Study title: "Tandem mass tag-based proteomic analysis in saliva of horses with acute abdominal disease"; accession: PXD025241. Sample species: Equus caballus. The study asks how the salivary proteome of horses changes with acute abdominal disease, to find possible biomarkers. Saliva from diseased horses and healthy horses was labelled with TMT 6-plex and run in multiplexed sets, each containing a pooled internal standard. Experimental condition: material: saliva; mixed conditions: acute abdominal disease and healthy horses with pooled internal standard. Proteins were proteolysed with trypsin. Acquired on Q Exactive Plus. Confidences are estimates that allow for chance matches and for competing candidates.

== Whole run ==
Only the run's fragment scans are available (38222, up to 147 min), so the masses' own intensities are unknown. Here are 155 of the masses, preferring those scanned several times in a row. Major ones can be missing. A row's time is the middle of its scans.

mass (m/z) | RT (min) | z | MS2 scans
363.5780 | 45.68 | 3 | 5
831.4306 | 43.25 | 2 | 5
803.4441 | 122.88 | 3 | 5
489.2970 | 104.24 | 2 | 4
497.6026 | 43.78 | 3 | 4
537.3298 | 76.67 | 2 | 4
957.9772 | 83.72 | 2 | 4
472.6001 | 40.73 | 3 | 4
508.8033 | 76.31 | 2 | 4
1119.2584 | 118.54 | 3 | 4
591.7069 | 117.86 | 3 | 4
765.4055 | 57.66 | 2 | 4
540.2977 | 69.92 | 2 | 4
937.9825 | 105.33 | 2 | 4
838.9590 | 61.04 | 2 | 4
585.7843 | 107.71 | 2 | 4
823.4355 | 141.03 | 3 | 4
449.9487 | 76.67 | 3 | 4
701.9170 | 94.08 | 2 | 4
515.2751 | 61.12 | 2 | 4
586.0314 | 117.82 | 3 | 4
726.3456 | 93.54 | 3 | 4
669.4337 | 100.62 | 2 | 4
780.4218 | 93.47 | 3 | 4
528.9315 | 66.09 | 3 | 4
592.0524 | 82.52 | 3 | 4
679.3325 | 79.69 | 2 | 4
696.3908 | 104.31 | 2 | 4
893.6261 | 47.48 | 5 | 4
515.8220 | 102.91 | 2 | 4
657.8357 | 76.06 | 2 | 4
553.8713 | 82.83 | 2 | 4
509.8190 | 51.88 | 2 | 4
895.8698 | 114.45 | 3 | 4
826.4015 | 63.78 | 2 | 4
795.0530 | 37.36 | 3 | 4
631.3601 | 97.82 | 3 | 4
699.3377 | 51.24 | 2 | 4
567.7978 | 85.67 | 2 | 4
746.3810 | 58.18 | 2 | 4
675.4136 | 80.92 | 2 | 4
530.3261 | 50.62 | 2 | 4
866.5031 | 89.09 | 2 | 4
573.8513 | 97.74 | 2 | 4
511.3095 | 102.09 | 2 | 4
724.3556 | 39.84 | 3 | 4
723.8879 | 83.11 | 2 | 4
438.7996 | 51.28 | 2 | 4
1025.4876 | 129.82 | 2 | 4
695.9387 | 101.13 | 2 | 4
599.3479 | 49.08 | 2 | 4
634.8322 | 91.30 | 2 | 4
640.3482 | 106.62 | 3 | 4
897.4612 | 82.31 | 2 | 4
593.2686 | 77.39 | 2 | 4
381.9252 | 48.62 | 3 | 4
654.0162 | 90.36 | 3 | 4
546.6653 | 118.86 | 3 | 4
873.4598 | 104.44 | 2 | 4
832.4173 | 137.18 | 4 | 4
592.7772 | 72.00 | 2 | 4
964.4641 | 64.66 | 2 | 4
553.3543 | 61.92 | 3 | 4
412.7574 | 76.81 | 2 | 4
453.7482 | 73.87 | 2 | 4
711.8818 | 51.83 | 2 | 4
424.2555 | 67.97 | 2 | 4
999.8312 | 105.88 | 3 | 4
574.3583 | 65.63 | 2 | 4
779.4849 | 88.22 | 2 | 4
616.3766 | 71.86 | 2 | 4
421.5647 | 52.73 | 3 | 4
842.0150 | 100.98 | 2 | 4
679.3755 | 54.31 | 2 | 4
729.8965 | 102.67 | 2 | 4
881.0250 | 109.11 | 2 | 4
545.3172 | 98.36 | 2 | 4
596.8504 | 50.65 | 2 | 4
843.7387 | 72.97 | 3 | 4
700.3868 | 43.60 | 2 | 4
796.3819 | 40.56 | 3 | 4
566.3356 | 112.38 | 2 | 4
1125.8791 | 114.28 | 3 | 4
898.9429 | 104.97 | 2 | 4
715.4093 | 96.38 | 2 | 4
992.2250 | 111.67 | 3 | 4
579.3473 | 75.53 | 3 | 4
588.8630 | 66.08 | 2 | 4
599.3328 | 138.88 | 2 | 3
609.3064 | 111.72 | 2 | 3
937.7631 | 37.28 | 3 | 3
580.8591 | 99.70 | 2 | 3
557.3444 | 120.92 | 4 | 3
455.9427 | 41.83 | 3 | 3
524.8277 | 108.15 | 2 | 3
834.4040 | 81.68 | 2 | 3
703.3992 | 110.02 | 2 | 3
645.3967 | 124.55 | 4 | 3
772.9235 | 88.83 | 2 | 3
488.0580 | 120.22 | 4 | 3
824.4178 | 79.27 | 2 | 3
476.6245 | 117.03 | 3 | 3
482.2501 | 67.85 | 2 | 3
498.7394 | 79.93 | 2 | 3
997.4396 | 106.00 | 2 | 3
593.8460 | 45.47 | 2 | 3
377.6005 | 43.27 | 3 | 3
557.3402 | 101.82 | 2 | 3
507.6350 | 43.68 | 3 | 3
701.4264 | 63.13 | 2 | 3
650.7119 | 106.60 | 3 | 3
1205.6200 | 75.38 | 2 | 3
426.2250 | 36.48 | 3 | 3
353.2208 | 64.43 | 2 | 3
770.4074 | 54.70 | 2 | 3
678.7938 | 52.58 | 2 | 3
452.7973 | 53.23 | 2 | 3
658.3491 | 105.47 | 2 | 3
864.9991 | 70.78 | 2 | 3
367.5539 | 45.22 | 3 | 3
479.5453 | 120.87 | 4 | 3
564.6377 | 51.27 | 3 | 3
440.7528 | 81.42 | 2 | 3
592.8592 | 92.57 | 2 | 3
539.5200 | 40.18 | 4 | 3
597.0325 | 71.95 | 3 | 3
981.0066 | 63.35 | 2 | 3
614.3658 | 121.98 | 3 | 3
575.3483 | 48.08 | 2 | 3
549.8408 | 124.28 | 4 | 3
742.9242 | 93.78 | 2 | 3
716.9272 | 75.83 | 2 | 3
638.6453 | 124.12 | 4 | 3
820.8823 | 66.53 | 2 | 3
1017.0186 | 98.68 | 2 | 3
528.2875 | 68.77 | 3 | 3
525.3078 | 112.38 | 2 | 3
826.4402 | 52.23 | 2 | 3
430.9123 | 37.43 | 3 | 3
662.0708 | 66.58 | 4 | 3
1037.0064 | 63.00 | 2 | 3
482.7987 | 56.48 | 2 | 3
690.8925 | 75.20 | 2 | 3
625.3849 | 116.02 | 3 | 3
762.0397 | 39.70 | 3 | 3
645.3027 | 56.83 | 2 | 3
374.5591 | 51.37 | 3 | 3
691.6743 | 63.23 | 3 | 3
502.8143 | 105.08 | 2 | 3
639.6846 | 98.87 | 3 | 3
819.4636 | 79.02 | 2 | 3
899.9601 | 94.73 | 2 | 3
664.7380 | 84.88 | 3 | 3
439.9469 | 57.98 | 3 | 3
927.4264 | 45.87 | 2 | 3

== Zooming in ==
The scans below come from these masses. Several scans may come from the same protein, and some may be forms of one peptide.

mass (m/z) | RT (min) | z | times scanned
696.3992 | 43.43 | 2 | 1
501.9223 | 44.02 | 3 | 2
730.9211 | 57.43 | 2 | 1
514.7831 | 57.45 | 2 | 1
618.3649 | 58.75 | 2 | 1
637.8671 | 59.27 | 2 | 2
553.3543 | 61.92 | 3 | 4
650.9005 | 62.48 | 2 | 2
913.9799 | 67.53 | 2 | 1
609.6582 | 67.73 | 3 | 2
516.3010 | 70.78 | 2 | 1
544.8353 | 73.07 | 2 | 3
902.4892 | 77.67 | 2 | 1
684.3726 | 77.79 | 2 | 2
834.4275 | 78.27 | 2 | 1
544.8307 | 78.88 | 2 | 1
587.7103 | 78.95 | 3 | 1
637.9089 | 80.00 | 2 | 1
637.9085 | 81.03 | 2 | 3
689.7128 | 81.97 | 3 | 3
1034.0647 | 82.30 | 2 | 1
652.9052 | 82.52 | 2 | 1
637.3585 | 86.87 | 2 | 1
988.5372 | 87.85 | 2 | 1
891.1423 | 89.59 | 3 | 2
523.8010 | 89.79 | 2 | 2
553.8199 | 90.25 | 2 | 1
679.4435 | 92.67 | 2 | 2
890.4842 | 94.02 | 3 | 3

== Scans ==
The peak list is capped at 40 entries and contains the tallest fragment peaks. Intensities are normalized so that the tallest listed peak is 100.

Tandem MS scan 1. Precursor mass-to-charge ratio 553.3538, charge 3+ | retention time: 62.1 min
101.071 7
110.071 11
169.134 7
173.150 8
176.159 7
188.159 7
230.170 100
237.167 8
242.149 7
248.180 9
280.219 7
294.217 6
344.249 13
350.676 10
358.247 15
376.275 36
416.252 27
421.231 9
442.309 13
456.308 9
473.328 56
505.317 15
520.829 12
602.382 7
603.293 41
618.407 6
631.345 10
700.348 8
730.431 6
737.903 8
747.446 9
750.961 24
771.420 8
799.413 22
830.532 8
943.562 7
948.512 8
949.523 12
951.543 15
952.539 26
Top candidate: [+229.1629]-K[+229.1629]QPVEIEK[+229.1629]
ID confidence: 99%
Protein: Haptoglobin (LOC100067869, F6XWM5)
Fragment ions: [(101.071, "immonium Q"), (230.170, "whole tag"), (294.217, "b1++"), (358.247, "b2++"), (376.275, "y1"), (456.308, "b4++"), (505.317, "y2"), (520.829, "b5++"), (618.407, "y3"), (747.446, "y4"), (943.562, "y6")]

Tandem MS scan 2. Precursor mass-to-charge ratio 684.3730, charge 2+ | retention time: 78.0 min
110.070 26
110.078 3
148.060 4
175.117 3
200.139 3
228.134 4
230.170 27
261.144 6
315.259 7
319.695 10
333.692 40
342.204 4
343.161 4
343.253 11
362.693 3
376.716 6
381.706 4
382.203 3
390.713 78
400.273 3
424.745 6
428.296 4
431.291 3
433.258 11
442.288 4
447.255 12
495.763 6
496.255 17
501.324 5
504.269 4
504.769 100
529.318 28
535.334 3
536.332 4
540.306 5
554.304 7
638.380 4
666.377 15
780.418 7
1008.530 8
Top candidate: [+229.1629]-LGEHNIDVLE
ID confidence: 99%
Protein: Trypsin (P00761, Sus scrofa), a common contaminant
Fragment ions: [(110.070, "immonium H"), (148.060, "y1"), (200.139, "internal NI-CO"), (228.134, "internal NI"), (230.170, "whole tag"), (261.144, "y2"), (315.259, "a1"), (342.204, "y3-H2O"), (343.161, "internal NID"), (343.253, "b1"), (381.706, "b5-H2O++"), (382.203, "b5-NH3++"), (390.713, "b5++"), (400.273, "b2"), (447.255, "b6++"), (495.763, "b7-H2O++"), (496.255, "b7-NH3++"), (501.324, "a3"), (504.769, "b7++"), (529.318, "b3"), (554.304, "b8++"), (638.380, "a4"), (666.377, "b4"), (780.418, "b5"), (1008.530, "b7")]

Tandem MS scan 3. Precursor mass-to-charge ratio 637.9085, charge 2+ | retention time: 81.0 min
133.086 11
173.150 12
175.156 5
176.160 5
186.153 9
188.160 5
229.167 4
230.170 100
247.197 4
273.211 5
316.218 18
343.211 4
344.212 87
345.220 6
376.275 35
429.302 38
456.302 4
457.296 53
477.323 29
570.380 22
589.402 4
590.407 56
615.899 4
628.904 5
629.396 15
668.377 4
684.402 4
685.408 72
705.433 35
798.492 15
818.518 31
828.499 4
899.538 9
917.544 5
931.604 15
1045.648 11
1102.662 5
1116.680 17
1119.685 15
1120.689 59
Top candidate: [+229.1629]-NIIDLTK[+229.1629]
ID confidence: 99%
Protein: Major allergen Equ c 1 (Q95182)
Fragment ions: [(230.170, "whole tag"), (316.218, "a1"), (344.212, "b1"), (376.275, "y1"), (429.302, "a2"), (457.296, "b2"), (477.323, "y2"), (570.380, "b3"), (590.407, "y3"), (628.904, "precursor-H2O++"), (629.396, "precursor-NH3++"), (668.377, "b4-NH3"), (685.408, "b4"), (705.433, "y4"), (798.492, "b5"), (818.518, "y5"), (899.538, "b6"), (931.604, "y6")]

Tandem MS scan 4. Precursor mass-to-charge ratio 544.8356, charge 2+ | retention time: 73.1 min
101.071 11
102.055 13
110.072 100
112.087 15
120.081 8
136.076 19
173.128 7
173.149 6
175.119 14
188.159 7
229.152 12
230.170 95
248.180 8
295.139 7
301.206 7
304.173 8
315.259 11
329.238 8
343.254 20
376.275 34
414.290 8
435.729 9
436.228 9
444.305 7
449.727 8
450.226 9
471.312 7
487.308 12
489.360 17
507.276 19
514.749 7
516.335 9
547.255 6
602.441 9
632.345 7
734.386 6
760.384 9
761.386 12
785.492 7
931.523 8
Top candidate: no confident match

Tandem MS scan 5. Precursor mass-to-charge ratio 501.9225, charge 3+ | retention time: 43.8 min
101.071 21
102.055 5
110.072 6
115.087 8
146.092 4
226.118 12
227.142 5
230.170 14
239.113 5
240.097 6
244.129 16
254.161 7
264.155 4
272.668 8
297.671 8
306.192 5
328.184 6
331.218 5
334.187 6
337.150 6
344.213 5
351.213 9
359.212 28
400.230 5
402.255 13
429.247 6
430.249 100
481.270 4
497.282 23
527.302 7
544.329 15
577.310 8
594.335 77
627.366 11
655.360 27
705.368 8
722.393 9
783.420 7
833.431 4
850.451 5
Top candidate: no peptide assigned

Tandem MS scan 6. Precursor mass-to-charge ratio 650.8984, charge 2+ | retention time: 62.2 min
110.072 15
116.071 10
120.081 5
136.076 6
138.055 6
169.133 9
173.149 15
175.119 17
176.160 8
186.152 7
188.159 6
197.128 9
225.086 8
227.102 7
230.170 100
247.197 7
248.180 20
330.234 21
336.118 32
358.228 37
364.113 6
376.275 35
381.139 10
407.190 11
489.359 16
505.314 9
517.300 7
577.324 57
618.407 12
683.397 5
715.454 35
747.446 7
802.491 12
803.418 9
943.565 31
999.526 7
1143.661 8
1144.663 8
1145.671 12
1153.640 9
Compared with scan 1, this peptide measures about 357.26 Da lighter. The peaks in common include scan 1's y1, y2, y3, y4 and y6.
Top candidate: [+229.1629]-QPVEIEK[+229.1629]
ID confidence: 98%
Protein: Haptoglobin (LOC100067869, F6XWM5)
Fragment ions: [(230.170, "whole tag"), (330.234, "a1"), (358.228, "b1"), (376.275, "y1"), (505.314, "y2"), (618.407, "y3"), (683.397, "b4"), (747.446, "y4"), (943.565, "y6")]

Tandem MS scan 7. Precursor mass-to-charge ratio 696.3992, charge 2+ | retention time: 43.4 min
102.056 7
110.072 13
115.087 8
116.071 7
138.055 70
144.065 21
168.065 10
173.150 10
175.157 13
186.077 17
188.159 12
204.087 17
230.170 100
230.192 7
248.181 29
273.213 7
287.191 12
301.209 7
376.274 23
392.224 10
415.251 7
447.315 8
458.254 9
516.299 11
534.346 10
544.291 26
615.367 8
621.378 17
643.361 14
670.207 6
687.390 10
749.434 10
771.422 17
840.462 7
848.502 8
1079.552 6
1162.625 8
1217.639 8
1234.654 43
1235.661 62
Top candidate: [+229.1629]-GQEVQSSAK[+229.1629]
ID confidence: 99%
Protein: Keratin, type I cytoskeletal 9 (KRT9, P35527, Homo sapiens) (or a close relative), a common contaminant
Fragment ions: [(102.056, "immonium E"), (230.170, "whole tag"), (287.191, "b1"), (376.274, "y1"), (415.251, "b2"), (447.315, "y2"), (516.299, "a3"), (534.346, "y3"), (544.291, "b3"), (615.367, "a4"), (621.378, "y4"), (643.361, "b4"), (687.390, "precursor-H2O++"), (749.434, "y5"), (771.422, "b5"), (848.502, "y6")]

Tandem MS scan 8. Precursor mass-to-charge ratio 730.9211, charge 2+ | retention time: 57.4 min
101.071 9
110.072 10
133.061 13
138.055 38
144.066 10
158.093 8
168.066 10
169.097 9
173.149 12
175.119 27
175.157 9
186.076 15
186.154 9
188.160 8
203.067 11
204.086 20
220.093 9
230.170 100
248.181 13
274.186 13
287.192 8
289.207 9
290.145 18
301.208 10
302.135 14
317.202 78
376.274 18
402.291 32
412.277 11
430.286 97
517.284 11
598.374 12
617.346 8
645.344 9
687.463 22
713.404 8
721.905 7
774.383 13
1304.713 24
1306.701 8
Top candidate: [+229.1629]-GTEQEPTLK[+229.1629]
ID confidence: 75%
Next best: none of these 25%
Protein: Interleukin-1 (IL36RN, A0A9L0SEE6), if the peptide is right
Fragment ions: [(101.071, "immonium Q"), (230.170, "whole tag"), (287.192, "b1"), (376.274, "y1"), (517.284, "b3"), (617.346, "a4"), (645.344, "b4"), (687.463, "y4"), (774.383, "b5")]

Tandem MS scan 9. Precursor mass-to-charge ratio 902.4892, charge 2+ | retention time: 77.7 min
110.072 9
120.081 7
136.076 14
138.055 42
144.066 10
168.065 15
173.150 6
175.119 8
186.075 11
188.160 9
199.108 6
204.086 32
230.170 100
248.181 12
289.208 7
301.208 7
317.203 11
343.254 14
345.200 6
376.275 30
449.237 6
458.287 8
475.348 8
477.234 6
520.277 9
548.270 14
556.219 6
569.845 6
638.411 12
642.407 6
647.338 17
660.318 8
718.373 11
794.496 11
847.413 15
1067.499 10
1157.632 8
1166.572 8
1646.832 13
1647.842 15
Top candidate: [+229.1629]-SC[+57.0215]AVAEYGVYVK[+229.1629]
ID confidence: 99%
Protein: Haptoglobin (LOC100067869, F6XWM5)
Fragment ions: [(136.076, "immonium Y"), (230.170, "whole tag"), (289.208, "a1"), (317.203, "b1"), (376.275, "y1"), (449.237, "a2"), (475.348, "y2"), (477.234, "b2"), (520.277, "a3"), (548.270, "b3"), (638.411, "y3"), (647.338, "b4"), (718.373, "b5"), (794.496, "y5"), (847.413, "b6"), (1067.499, "b8"), (1157.632, "y8"), (1166.572, "b9")]

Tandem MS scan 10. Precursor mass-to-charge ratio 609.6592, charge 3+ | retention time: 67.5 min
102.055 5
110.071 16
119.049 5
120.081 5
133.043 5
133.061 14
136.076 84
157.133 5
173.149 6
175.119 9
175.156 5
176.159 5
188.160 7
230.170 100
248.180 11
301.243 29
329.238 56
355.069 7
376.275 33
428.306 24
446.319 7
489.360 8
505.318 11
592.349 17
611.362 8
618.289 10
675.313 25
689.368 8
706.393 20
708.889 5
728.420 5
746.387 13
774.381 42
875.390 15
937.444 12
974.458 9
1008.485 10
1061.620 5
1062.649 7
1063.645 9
Top candidate: [+229.1629]-SEGDGVYALNSEK[+229.1629]
ID confidence: 99%
Protein: Haptoglobin (LOC100067869, F6XWM5)
Fragment ions: [(102.055, "immonium E"), (136.076, "immonium Y"), (230.170, "whole tag"), (376.275, "y1"), (505.318, "y2"), (592.349, "y3"), (618.289, "b4"), (675.313, "b5"), (689.368, "y4-NH3"), (706.393, "y4"), (746.387, "a6"), (774.381, "b6"), (937.444, "b7"), (1008.485, "b8")]

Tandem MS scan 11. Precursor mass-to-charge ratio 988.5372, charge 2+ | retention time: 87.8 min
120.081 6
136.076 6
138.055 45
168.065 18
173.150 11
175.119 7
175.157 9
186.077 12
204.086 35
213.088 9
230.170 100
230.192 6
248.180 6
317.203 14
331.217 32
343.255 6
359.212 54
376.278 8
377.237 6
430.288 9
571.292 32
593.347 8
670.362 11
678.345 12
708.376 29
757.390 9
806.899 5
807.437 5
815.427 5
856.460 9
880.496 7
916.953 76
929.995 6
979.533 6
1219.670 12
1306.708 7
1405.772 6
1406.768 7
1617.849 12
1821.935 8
Top candidate: [+229.1629]-EPDVSPEIK[+229.1629]EEFV
ID confidence: 50%
Next best: [+229.1629]-EPDVSPELK[+229.1629]EEFV 50%
Leucine and isoleucine cannot be told apart here.
Protein: Major allergen Equ c 1 (Q95182)
Fragment ions, taking the likeliest candidate: [(120.081, "immonium F"), (230.170, "whole tag"), (331.217, "a1"), (359.212, "b1"), (571.292, "b3"), (670.362, "b4"), (757.390, "b5"), (856.460, "b11++"), (880.496, "y5"), (929.995, "b12++"), (979.533, "precursor-H2O++"), (1219.670, "y8"), (1306.708, "y9"), (1405.772, "y10"), (1406.768, "y10 isotope"), (1617.849, "y12")]

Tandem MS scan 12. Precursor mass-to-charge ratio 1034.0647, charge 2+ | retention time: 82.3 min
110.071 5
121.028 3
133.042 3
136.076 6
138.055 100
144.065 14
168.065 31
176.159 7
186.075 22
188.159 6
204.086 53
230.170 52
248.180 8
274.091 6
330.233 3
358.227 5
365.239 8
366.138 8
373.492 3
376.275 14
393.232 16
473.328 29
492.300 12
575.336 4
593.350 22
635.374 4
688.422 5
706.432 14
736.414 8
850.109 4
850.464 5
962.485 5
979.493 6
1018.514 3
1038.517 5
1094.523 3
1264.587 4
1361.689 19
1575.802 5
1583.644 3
Top candidate: [+229.1629]-YVTLPVADQDTC[+57.0215]VK[+229.1629]
ID confidence: 99%
Protein: Haptoglobin (LOC100067869, F6XWM5)
Fragment ions: [(133.042, "immonium C(cam)"), (136.076, "immonium Y"), (230.170, "whole tag"), (365.239, "a1"), (376.275, "y1"), (393.232, "b1"), (492.300, "b2"), (575.336, "b3-H2O"), (593.350, "b3"), (635.374, "y3"), (688.422, "b4-H2O"), (706.432, "b4"), (736.414, "y4"), (962.485, "y6-NH3"), (1094.523, "y7"), (1361.689, "y10")]

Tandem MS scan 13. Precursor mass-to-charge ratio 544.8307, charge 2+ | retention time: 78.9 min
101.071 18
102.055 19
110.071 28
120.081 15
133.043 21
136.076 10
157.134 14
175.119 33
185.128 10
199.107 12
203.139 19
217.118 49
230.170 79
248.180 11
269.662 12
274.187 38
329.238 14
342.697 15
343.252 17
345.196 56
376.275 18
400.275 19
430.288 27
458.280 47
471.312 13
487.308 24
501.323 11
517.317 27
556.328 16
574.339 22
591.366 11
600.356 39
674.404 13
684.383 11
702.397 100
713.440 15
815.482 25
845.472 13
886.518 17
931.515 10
Top candidate: [+229.1629]-SAVSLQPR picked at isotope +2
ID confidence: 85%
Next best: [+229.1629]-SAVSQLPR picked at isotope +2 10%
The peaks leave doubt about the order of one residue pair.
Protein: Haptoglobin (LOC100067869, F6XWM5)
Fragment ions, taking the likeliest candidate: [(101.071, "immonium Q"), (175.119, "y1"), (230.170, "whole tag"), (487.308, "b3"), (556.328, "b4-H2O"), (574.339, "b4"), (815.482, "b6")]

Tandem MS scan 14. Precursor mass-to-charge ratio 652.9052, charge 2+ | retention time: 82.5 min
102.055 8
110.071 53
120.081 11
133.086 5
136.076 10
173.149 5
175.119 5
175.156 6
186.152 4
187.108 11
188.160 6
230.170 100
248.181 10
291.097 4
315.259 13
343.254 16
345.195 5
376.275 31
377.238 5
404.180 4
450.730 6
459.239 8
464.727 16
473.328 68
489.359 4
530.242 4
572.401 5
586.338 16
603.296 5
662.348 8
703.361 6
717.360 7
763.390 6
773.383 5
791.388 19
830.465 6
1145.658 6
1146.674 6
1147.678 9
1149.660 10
Top candidate: [+229.1629]-NDIMLIK[+229.1629]
ID confidence: 65%
Next best: none of these 35%
Protein: Trypsin (P00761, Sus scrofa), a common contaminant, if the peptide is right
Fragment ions: [(230.170, "whole tag"), (376.275, "y1"), (459.239, "b2"), (489.359, "y2"), (703.361, "b4")]

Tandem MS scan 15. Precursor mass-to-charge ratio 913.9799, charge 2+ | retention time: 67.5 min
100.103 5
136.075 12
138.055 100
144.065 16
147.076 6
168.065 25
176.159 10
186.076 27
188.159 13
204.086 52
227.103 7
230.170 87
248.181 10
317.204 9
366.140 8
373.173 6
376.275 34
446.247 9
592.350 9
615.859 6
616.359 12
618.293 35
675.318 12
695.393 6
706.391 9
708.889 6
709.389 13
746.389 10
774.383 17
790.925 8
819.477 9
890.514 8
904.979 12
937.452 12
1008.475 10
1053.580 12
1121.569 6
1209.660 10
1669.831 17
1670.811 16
The same neutral mass as scan 10, in a different charge state and at about the same time. Recurring here: that scan's b4, b5, b6, b7, b8, y1, y3 and y4.
Top candidate: [+229.1629]-SEGDGVYALNSEK[+229.1629]
ID confidence: 99%
Protein: Haptoglobin (LOC100067869, F6XWM5)
Fragment ions: [(136.075, "immonium Y"), (230.170, "whole tag"), (317.204, "b1"), (376.275, "y1"), (446.247, "b2"), (592.350, "y3"), (618.293, "b4"), (675.318, "b5"), (706.391, "y4"), (746.389, "a6"), (774.383, "b6"), (819.477, "y5"), (890.514, "y6"), (904.979, "precursor-H2O++"), (937.452, "b7"), (1008.475, "b8"), (1053.580, "y7"), (1121.569, "b9"), (1209.660, "y9")]

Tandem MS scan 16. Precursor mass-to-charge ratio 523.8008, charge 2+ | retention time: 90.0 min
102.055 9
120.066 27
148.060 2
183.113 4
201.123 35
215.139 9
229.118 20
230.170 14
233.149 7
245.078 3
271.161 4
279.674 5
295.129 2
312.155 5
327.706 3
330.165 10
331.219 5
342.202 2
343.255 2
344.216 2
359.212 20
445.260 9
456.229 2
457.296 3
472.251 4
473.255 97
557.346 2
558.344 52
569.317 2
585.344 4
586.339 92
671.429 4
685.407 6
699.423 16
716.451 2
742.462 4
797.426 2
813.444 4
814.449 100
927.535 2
Top candidate: [+229.1629]-ENIIDLT
ID confidence: 99%
Protein: Major allergen Equ c 1 (Q95182)
Fragment ions: [(102.055, "y1-H2O"), (120.066, "y1"), (201.123, "internal ID-CO"), (215.139, "y2-H2O"), (229.118, "internal ID"), (230.170, "whole tag"), (233.149, "y2"), (330.165, "y3-H2O"), (331.219, "a1"), (342.202, "internal IID"), (359.212, "b1"), (445.260, "a2"), (456.229, "b2-NH3"), (473.255, "b2"), (558.344, "a3"), (569.317, "b3-NH3"), (586.339, "b3"), (671.429, "a4"), (699.423, "b4"), (797.426, "b5-NH3"), (814.449, "b5"), (927.535, "b6")]

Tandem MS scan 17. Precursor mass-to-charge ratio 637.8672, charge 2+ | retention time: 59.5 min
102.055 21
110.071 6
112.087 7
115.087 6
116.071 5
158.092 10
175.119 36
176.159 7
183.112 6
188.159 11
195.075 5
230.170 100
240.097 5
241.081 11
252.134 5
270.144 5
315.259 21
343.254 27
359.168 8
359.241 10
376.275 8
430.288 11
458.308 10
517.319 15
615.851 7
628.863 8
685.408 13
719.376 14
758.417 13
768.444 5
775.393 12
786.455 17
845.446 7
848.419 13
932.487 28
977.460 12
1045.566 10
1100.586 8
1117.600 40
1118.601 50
Top candidate: [+229.1629]-LSSPATLNSR
ID confidence: 99%
Protein: Trypsin (P00761, Sus scrofa), a common contaminant
Fragment ions: [(112.087, "immonium R-NH3"), (158.092, "y1-NH3"), (175.119, "y1"), (230.170, "whole tag"), (252.134, "internal PAT-H2O"), (270.144, "internal PAT"), (315.259, "a1"), (343.254, "b1"), (359.168, "y3-NH3"), (430.288, "b2"), (517.319, "b3"), (628.863, "precursor-H2O++"), (685.408, "b5"), (758.417, "y7"), (768.444, "b6-H2O"), (786.455, "b6"), (845.446, "y8"), (932.487, "y9")]

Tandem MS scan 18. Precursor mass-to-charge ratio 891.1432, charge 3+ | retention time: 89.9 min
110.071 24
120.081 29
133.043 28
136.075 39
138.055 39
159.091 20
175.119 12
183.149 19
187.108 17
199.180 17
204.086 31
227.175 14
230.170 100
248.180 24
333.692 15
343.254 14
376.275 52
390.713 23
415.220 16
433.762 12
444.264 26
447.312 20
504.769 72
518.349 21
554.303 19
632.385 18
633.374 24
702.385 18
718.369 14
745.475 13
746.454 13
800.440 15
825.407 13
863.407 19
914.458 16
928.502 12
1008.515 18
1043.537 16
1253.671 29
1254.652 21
Top candidate: [+229.1629]-LGEHNIDVLEGNEQFIN[+0.9840]AAK[+229.1629] picked at isotope +1
ID confidence: 75%
Next best: [+229.1629]-LGEHNIDVLEGNEQ[+0.9840]FINAAK[+229.1629] picked at isotope +1 15%
Protein: Trypsin (P00761, Sus scrofa), a common contaminant
Fragment ions, taking the likeliest candidate: [(110.071, "immonium H"), (120.081, "immonium F"), (230.170, "whole tag"), (333.692, "b4++"), (343.254, "b1"), (376.275, "y1"), (390.713, "b5++"), (447.312, "y2"), (504.769, "b7++"), (518.349, "y3"), (554.303, "b8++"), (633.374, "y4"), (746.454, "y5")]

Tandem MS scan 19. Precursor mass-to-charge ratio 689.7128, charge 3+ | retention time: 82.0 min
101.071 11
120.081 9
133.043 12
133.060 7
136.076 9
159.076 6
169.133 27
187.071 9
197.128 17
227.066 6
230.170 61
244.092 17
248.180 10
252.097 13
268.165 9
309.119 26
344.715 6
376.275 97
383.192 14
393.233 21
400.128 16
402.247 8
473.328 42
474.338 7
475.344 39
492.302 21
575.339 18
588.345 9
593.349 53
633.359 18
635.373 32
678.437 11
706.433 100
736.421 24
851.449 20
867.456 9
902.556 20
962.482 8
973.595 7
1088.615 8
Same neutral mass as scan 12, at another charge and at about the same time. Shared peaks include that scan's b1, b2, b3, b4, y1, y3 and y4.
Top candidate: [+229.1629]-YVTLPVADQDTC[+57.0215]VK[+229.1629]
ID confidence: 99%
Protein: Haptoglobin (LOC100067869, F6XWM5)
Fragment ions: [(101.071, "immonium Q"), (133.043, "immonium C(cam)"), (136.076, "immonium Y"), (159.076, "internal AD-CO"), (169.133, "internal PV-CO"), (187.071, "internal AD"), (197.128, "internal PV"), (230.170, "whole tag"), (244.092, "internal DQ"), (268.165, "internal PVA"), (376.275, "y1"), (383.192, "internal PVAD"), (393.233, "b1"), (475.344, "y2"), (492.302, "b2"), (575.339, "b3-H2O"), (593.349, "b3"), (635.373, "y3"), (678.437, "a4"), (706.433, "b4"), (736.421, "y4"), (851.449, "y5"), (902.556, "b6"), (962.482, "y6-NH3"), (973.595, "b7"), (1088.615, "b8")]

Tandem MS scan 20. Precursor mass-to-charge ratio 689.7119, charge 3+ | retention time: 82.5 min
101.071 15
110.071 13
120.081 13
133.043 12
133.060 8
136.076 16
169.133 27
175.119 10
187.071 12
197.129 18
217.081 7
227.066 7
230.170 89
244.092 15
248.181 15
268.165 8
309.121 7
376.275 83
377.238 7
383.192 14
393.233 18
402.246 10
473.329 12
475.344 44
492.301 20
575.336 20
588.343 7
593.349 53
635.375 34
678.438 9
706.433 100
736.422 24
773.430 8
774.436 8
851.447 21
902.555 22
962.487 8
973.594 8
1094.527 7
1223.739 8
Same neutral mass as scan 12, in a different charge state and at about the same time. Shared peaks include scan 12's b1, b2, b3, b4, y1, y3, y4 and y7.
Top candidate: [+229.1629]-YVTLPVADQDTC[+57.0215]VK[+229.1629]
ID confidence: 99%
Protein: Haptoglobin (LOC100067869, F6XWM5)
Fragment ions: [(101.071, "immonium Q"), (133.043, "immonium C(cam)"), (136.076, "immonium Y"), (169.133, "internal PV-CO"), (187.071, "internal AD"), (197.129, "internal PV"), (217.081, "internal DT"), (230.170, "whole tag"), (244.092, "internal DQ"), (268.165, "internal PVA"), (376.275, "y1"), (383.192, "internal PVAD"), (393.233, "b1"), (475.344, "y2"), (492.301, "b2"), (575.336, "b3-H2O"), (593.349, "b3"), (635.375, "y3"), (678.438, "a4"), (706.433, "b4"), (736.422, "y4"), (851.447, "y5"), (902.555, "b6"), (962.487, "y6-NH3"), (973.594, "b7"), (1094.527, "y7")]

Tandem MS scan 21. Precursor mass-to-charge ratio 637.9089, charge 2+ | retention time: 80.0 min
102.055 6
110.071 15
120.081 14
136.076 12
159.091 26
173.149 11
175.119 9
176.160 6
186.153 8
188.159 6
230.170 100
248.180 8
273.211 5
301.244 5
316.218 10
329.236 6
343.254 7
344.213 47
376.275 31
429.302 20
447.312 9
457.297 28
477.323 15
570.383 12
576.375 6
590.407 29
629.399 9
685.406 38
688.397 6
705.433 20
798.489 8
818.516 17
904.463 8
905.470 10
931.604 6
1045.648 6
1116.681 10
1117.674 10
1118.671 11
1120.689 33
The same precursor as scan 3. Shared peaks include that scan's b4, b5, y1, y2, y3, y4, y5 and y6.
Top candidate: [+229.1629]-NIIDLTK[+229.1629]
ID confidence: 99%
Protein: Major allergen Equ c 1 (Q95182)
Fragment ions: [(230.170, "whole tag"), (316.218, "a1"), (344.213, "b1"), (376.275, "y1"), (429.302, "a2"), (457.297, "b2"), (477.323, "y2"), (570.383, "b3"), (590.407, "y3"), (629.399, "precursor-NH3++"), (685.406, "b4"), (705.433, "y4"), (798.489, "b5"), (818.516, "y5"), (931.604, "y6")]

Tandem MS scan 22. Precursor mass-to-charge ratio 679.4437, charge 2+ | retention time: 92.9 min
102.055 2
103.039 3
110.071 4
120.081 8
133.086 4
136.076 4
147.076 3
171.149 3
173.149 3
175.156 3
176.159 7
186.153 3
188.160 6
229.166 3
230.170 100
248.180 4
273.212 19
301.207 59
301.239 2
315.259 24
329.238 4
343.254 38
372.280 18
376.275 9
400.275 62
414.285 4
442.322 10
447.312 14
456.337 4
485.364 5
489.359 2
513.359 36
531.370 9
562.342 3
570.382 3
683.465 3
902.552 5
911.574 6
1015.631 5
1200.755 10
Top candidate: [+229.1629]-IIGGLLDAK[+229.1629]
ID confidence: 95%
Protein: Haptoglobin (LOC100067869, F6XWM5)
Fragment ions: [(230.170, "whole tag"), (315.259, "a1"), (343.254, "b1"), (376.275, "y1"), (447.312, "y2"), (456.337, "b2"), (485.364, "a3"), (513.359, "b3"), (562.342, "y3"), (570.382, "b4"), (683.465, "b5"), (902.552, "y7"), (911.574, "b7"), (1015.631, "y8")]

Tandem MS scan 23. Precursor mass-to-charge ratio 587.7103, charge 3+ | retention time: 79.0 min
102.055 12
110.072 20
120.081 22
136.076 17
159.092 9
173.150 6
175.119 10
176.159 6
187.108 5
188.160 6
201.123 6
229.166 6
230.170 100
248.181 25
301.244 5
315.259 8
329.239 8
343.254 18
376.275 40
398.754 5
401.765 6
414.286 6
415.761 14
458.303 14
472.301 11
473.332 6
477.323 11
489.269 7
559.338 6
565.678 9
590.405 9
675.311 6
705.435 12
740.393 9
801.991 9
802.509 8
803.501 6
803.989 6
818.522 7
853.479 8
Compared with scan 21, this peptide measures about 486.31 Da heavier. Recurring here: scan 21's y1, y2, y3, y4 and y5.
Top candidate: [+229.1629]-K[+229.1629]ENIIDLTK[+229.1629]
ID confidence: 99%
Protein: Major allergen Equ c 1 (Q95182)
Fragment ions: [(102.055, "immonium E"), (230.170, "whole tag"), (376.275, "y1"), (415.761, "b3++"), (472.301, "b4++"), (477.323, "y2"), (590.405, "y3"), (705.435, "y4"), (802.509, "a3"), (818.522, "y5")]

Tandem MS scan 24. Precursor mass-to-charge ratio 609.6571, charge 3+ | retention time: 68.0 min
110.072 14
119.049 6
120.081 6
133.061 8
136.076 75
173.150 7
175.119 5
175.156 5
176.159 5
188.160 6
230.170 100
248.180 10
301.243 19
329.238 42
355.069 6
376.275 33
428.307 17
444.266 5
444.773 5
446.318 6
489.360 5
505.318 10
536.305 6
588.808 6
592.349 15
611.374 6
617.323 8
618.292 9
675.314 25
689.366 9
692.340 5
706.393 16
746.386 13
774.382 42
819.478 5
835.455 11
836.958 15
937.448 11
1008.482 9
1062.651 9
Same neutral mass as scan 15, in a different charge state and at about the same time. Shared peaks include that scan's b5, b6, b7, b8, y1, y3, y4 and y5.
Top candidate: [+229.1629]-SEGDGVYALNSEK[+229.1629]
ID confidence: 99%
Protein: Haptoglobin (LOC100067869, F6XWM5)
Fragment ions: [(136.076, "immonium Y"), (230.170, "whole tag"), (376.275, "y1"), (505.318, "y2"), (592.349, "y3"), (618.292, "b4"), (675.314, "b5"), (689.366, "y4-NH3"), (706.393, "y4"), (746.386, "a6"), (774.382, "b6"), (819.478, "y5"), (937.448, "b7"), (1008.482, "b8")]

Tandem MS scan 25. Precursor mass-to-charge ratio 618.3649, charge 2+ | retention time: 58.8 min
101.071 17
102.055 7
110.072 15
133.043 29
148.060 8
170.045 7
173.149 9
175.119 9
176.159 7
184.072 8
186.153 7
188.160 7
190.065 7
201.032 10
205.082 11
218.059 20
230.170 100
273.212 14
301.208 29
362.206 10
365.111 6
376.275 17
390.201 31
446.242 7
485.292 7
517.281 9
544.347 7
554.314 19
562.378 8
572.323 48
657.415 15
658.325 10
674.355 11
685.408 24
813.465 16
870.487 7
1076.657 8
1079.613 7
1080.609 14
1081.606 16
Top candidate: [+229.1629]-SEIDSVK[+229.1629]
ID confidence: 40%
Next best: none of these 60%
Protein: Keratin, type II cytoskeletal 1 (KRT1, F7B7X0) (or a close relative), if the peptide is right
Fragment ions: [(102.055, "immonium E"), (230.170, "whole tag"), (376.275, "y1"), (446.242, "b2"), (562.378, "y3"), (674.355, "b4")]

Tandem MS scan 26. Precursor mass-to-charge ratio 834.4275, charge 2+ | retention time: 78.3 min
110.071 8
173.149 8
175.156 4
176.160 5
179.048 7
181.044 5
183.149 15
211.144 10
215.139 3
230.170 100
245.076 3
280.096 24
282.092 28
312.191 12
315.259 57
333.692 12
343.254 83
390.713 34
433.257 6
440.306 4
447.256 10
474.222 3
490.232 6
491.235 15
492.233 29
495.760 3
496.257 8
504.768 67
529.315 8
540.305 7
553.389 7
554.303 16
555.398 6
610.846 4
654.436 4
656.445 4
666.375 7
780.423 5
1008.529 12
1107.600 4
Relative to scan 2, the neutral mass is about 300.11 Da heavier. Recurring here: scan 2's b1, b3, b4, b5, b6++, b7, b7++ and b8++.
Top candidate: [+229.1629]-LGEHNIDVLEGNE
ID confidence: 99%
Protein: Trypsin (P00761, Sus scrofa), a common contaminant
Fragment ions: [(110.071, "immonium H"), (230.170, "whole tag"), (245.076, "y2-NH3"), (315.259, "a1"), (343.254, "b1"), (447.256, "b6++"), (495.760, "b7-H2O++"), (496.257, "b7-NH3++"), (504.768, "b7++"), (529.315, "b3"), (554.303, "b8++"), (610.846, "b9++"), (666.375, "b4"), (780.423, "b5"), (1008.529, "b7"), (1107.600, "b8")]

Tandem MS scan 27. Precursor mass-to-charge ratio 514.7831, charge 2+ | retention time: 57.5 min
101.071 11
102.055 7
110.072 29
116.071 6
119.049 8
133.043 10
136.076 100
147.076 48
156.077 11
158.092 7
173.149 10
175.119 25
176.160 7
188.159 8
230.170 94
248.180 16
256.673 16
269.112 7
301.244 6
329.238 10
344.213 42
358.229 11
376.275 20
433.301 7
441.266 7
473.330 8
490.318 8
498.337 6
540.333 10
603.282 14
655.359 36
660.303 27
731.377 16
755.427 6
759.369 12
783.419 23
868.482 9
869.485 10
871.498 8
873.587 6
Top candidate: [+229.1629]-NPVDQVQ
ID confidence: 98%
Protein: Haptoglobin (LOC100067869, F6XWM5)
Fragment ions: [(101.071, "immonium Q"), (147.076, "y1"), (230.170, "whole tag"), (344.213, "b1"), (441.266, "b2"), (540.333, "b3"), (655.359, "b4"), (755.427, "a5"), (783.419, "b5")]

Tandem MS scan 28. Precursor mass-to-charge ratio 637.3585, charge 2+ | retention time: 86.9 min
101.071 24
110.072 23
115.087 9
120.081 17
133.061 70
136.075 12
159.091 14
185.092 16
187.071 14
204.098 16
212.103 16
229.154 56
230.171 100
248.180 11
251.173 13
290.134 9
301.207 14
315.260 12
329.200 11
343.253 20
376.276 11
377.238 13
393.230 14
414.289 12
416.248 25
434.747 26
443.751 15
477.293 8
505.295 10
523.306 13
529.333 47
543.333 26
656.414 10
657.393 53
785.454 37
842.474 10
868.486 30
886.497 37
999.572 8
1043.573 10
Top candidate: [+229.1629]-WIQQTIAAN
ID confidence: 99%
Protein: Trypsin (P00761, Sus scrofa), a common contaminant
Fragment ions: [(101.071, "immonium Q"), (133.061, "y1"), (159.091, "immonium W"), (187.071, "y2-NH3"), (204.098, "y2"), (230.171, "whole tag"), (416.248, "b1"), (529.333, "b2"), (657.393, "b3"), (785.454, "b4"), (868.486, "b5-H2O"), (886.497, "b5"), (999.572, "b6")]

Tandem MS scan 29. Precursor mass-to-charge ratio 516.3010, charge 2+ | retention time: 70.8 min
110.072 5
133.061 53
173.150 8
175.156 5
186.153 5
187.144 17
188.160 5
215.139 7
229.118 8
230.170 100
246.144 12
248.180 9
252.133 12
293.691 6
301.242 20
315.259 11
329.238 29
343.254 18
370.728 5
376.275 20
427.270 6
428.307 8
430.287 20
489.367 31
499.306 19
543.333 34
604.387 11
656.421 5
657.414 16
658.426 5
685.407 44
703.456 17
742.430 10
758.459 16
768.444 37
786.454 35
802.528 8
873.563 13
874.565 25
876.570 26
Against scan 17, this peptide measures about 243.13 Da lighter. Recurring here: scan 17's b1, b2, b5 and b6.
Top candidate: [+229.1629]-LSSPATLN
ID confidence: 99%
Protein: Trypsin (P00761, Sus scrofa), a common contaminant
Fragment ions: [(133.061, "y1"), (229.118, "y2-NH3"), (230.170, "whole tag"), (246.144, "y2"), (315.259, "a1"), (343.254, "b1"), (430.287, "b2"), (499.306, "b3-H2O"), (657.414, "a5"), (685.407, "b5"), (758.459, "a6"), (768.444, "b6-H2O"), (786.454, "b6")]

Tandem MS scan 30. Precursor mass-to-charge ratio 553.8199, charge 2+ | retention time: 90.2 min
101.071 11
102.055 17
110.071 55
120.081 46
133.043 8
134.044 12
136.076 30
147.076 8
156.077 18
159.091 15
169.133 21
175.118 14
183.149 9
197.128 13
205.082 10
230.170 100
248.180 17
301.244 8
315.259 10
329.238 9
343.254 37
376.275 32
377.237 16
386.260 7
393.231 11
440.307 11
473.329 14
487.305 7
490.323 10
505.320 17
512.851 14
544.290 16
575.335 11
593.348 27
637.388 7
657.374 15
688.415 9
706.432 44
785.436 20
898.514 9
Relative to scan 20, the neutral mass is about 960.49 Da lighter. The peaks in common include scan 20's b1, b3 and b4.
Top candidate: [+229.1629]-YVTLPVAD
ID confidence: 99%
Protein: Haptoglobin (LOC100067869, F6XWM5)
Fragment ions: [(134.044, "y1"), (136.076, "immonium Y"), (205.082, "y2"), (230.170, "whole tag"), (393.231, "b1"), (575.335, "b3-H2O"), (593.348, "b3"), (688.415, "b4-H2O"), (706.432, "b4")]

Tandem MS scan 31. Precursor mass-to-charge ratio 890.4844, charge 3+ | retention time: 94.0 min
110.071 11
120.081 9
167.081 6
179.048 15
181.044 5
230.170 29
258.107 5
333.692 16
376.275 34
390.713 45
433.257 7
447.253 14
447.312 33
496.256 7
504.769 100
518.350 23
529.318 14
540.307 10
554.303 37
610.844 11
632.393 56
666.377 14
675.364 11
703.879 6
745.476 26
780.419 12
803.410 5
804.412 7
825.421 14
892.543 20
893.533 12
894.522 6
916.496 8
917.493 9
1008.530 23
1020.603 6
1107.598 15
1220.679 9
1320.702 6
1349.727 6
Compared with scan 26, the neutral mass is about 1001.59 Da heavier. The peaks in common include that scan's b4, b5, b6++, b7, b7++, b8, b8++ and b9++.
Top candidate: [+229.1629]-LGEHNIDVLEGNEQFINAAK[+229.1629]
ID confidence: 99%
Protein: Trypsin (P00761, Sus scrofa), a common contaminant
Fragment ions: [(110.071, "immonium H"), (120.081, "immonium F"), (230.170, "whole tag"), (258.107, "internal EQ"), (333.692, "b4++"), (376.275, "y1"), (390.713, "b5++"), (447.253, "b6++"), (447.312, "y2"), (496.256, "b7-NH3++"), (504.769, "b7++"), (518.350, "y3"), (529.318, "b3"), (554.303, "b8++"), (610.844, "b9++"), (632.393, "y4"), (666.377, "b4"), (675.364, "b10++"), (703.879, "b11++"), (745.476, "y5"), (780.419, "b5"), (825.421, "b13++"), (892.543, "y6"), (1008.530, "b7"), (1020.603, "y7"), (1107.598, "b8"), (1220.679, "b9"), (1320.702, "y10"), (1349.727, "b10")]

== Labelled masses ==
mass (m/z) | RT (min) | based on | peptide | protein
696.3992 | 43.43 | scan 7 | [+229.1629]-GQEVQSSAK[+229.1629] | KRT9 of Homo sapiens (or a close relative), a contaminant
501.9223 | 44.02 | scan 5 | unlabelled | -
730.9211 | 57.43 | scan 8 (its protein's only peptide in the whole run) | [+229.1629]-GTEQEPTLK[+229.1629] (uncertain) | IL36RN, if the peptide is right (rests on one peptide)
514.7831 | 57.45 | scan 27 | [+229.1629]-NPVDQVQ | Haptoglobin (F6XWM5)
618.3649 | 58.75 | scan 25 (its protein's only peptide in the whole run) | [+229.1629]-SEIDSVK[+229.1629] (only a guess) | KRT1 (or a close relative), if the peptide is right (rests on one peptide)
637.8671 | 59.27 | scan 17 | [+229.1629]-LSSPATLNSR | Trypsin (P00761) of Sus scrofa, a contaminant
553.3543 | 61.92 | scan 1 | [+229.1629]-K[+229.1629]QPVEIEK[+229.1629] | Haptoglobin (F6XWM5)
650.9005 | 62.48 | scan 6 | [+229.1629]-QPVEIEK[+229.1629] | Haptoglobin (F6XWM5)
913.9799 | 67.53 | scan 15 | [+229.1629]-SEGDGVYALNSEK[+229.1629] | Haptoglobin (F6XWM5)
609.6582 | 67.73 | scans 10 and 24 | [+229.1629]-SEGDGVYALNSEK[+229.1629] | Haptoglobin (F6XWM5)
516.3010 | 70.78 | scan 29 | [+229.1629]-LSSPATLN | Trypsin (P00761) of Sus scrofa, a contaminant
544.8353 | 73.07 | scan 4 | unlabelled | -
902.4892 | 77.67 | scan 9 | [+229.1629]-SC[+57.0215]AVAEYGVYVK[+229.1629] | Haptoglobin (F6XWM5)
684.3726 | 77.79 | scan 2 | [+229.1629]-LGEHNIDVLE | Trypsin (P00761) of Sus scrofa, a contaminant
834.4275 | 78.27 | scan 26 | [+229.1629]-LGEHNIDVLEGNE | Trypsin (P00761) of Sus scrofa, a contaminant
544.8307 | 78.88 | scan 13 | [+229.1629]-SAVSLQPR picked at isotope +2 | Haptoglobin (F6XWM5)
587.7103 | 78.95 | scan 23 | [+229.1629]-K[+229.1629]ENIIDLTK[+229.1629] | Major allergen Equ c 1 (Q95182)
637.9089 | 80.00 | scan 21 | [+229.1629]-NIIDLTK[+229.1629] | Major allergen Equ c 1 (Q95182)
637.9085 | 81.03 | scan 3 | [+229.1629]-NIIDLTK[+229.1629] | Major allergen Equ c 1 (Q95182)
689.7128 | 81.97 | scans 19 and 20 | [+229.1629]-YVTLPVADQDTC[+57.0215]VK[+229.1629] | Haptoglobin (F6XWM5)
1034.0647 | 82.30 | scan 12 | [+229.1629]-YVTLPVADQDTC[+57.0215]VK[+229.1629] | Haptoglobin (F6XWM5)
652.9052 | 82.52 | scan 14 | [+229.1629]-NDIMLIK[+229.1629] (uncertain) | Trypsin (P00761) of Sus scrofa, a contaminant, if the peptide is right
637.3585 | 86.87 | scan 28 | [+229.1629]-WIQQTIAAN | Trypsin (P00761) of Sus scrofa, a contaminant
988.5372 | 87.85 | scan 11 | [+229.1629]-EPDVSPEIK[+229.1629]EEFV (I or L uncertain) | Major allergen Equ c 1 (Q95182)
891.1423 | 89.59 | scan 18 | [+229.1629]-LGEHNIDVLEGNEQFIN[+0.9840]AAK[+229.1629] picked at isotope +1 (uncertain) | Trypsin (P00761) of Sus scrofa, a contaminant
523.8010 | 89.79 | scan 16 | [+229.1629]-ENIIDLT | Major allergen Equ c 1 (Q95182)
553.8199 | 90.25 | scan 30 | [+229.1629]-YVTLPVAD | Haptoglobin (F6XWM5)
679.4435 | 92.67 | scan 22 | [+229.1629]-IIGGLLDAK[+229.1629] | Haptoglobin (F6XWM5)
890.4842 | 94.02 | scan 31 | [+229.1629]-LGEHNIDVLEGNEQFINAAK[+229.1629] | Trypsin (P00761) of Sus scrofa, a contaminant

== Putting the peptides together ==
- Scans 1, 6, 9, 10, 12, 13, 15, 19, 20, 22, 24, 27 and 30: 9 peptides of Haptoglobin (LOC100067869, F6XWM5). These scans cover residues 1-8, 79-91, 114-120, 122-130, 188-195, 258-271 and 340-351 of its 366 residues.
- Scans 2, 17, 18, 26, 28, 29 and 31: 6 peptides of Trypsin (P00761, Sus scrofa), a common contaminant. These scans cover residues 58-77, 98-107 and 223-231 of its 231 residues. Scan 14 may belong here too.
- Scans 3, 11, 16, 21 and 23: 4 peptides of Major allergen Equ c 1 (Q95182). These scans cover residues 142-154 and 164-172 of its 187 residues.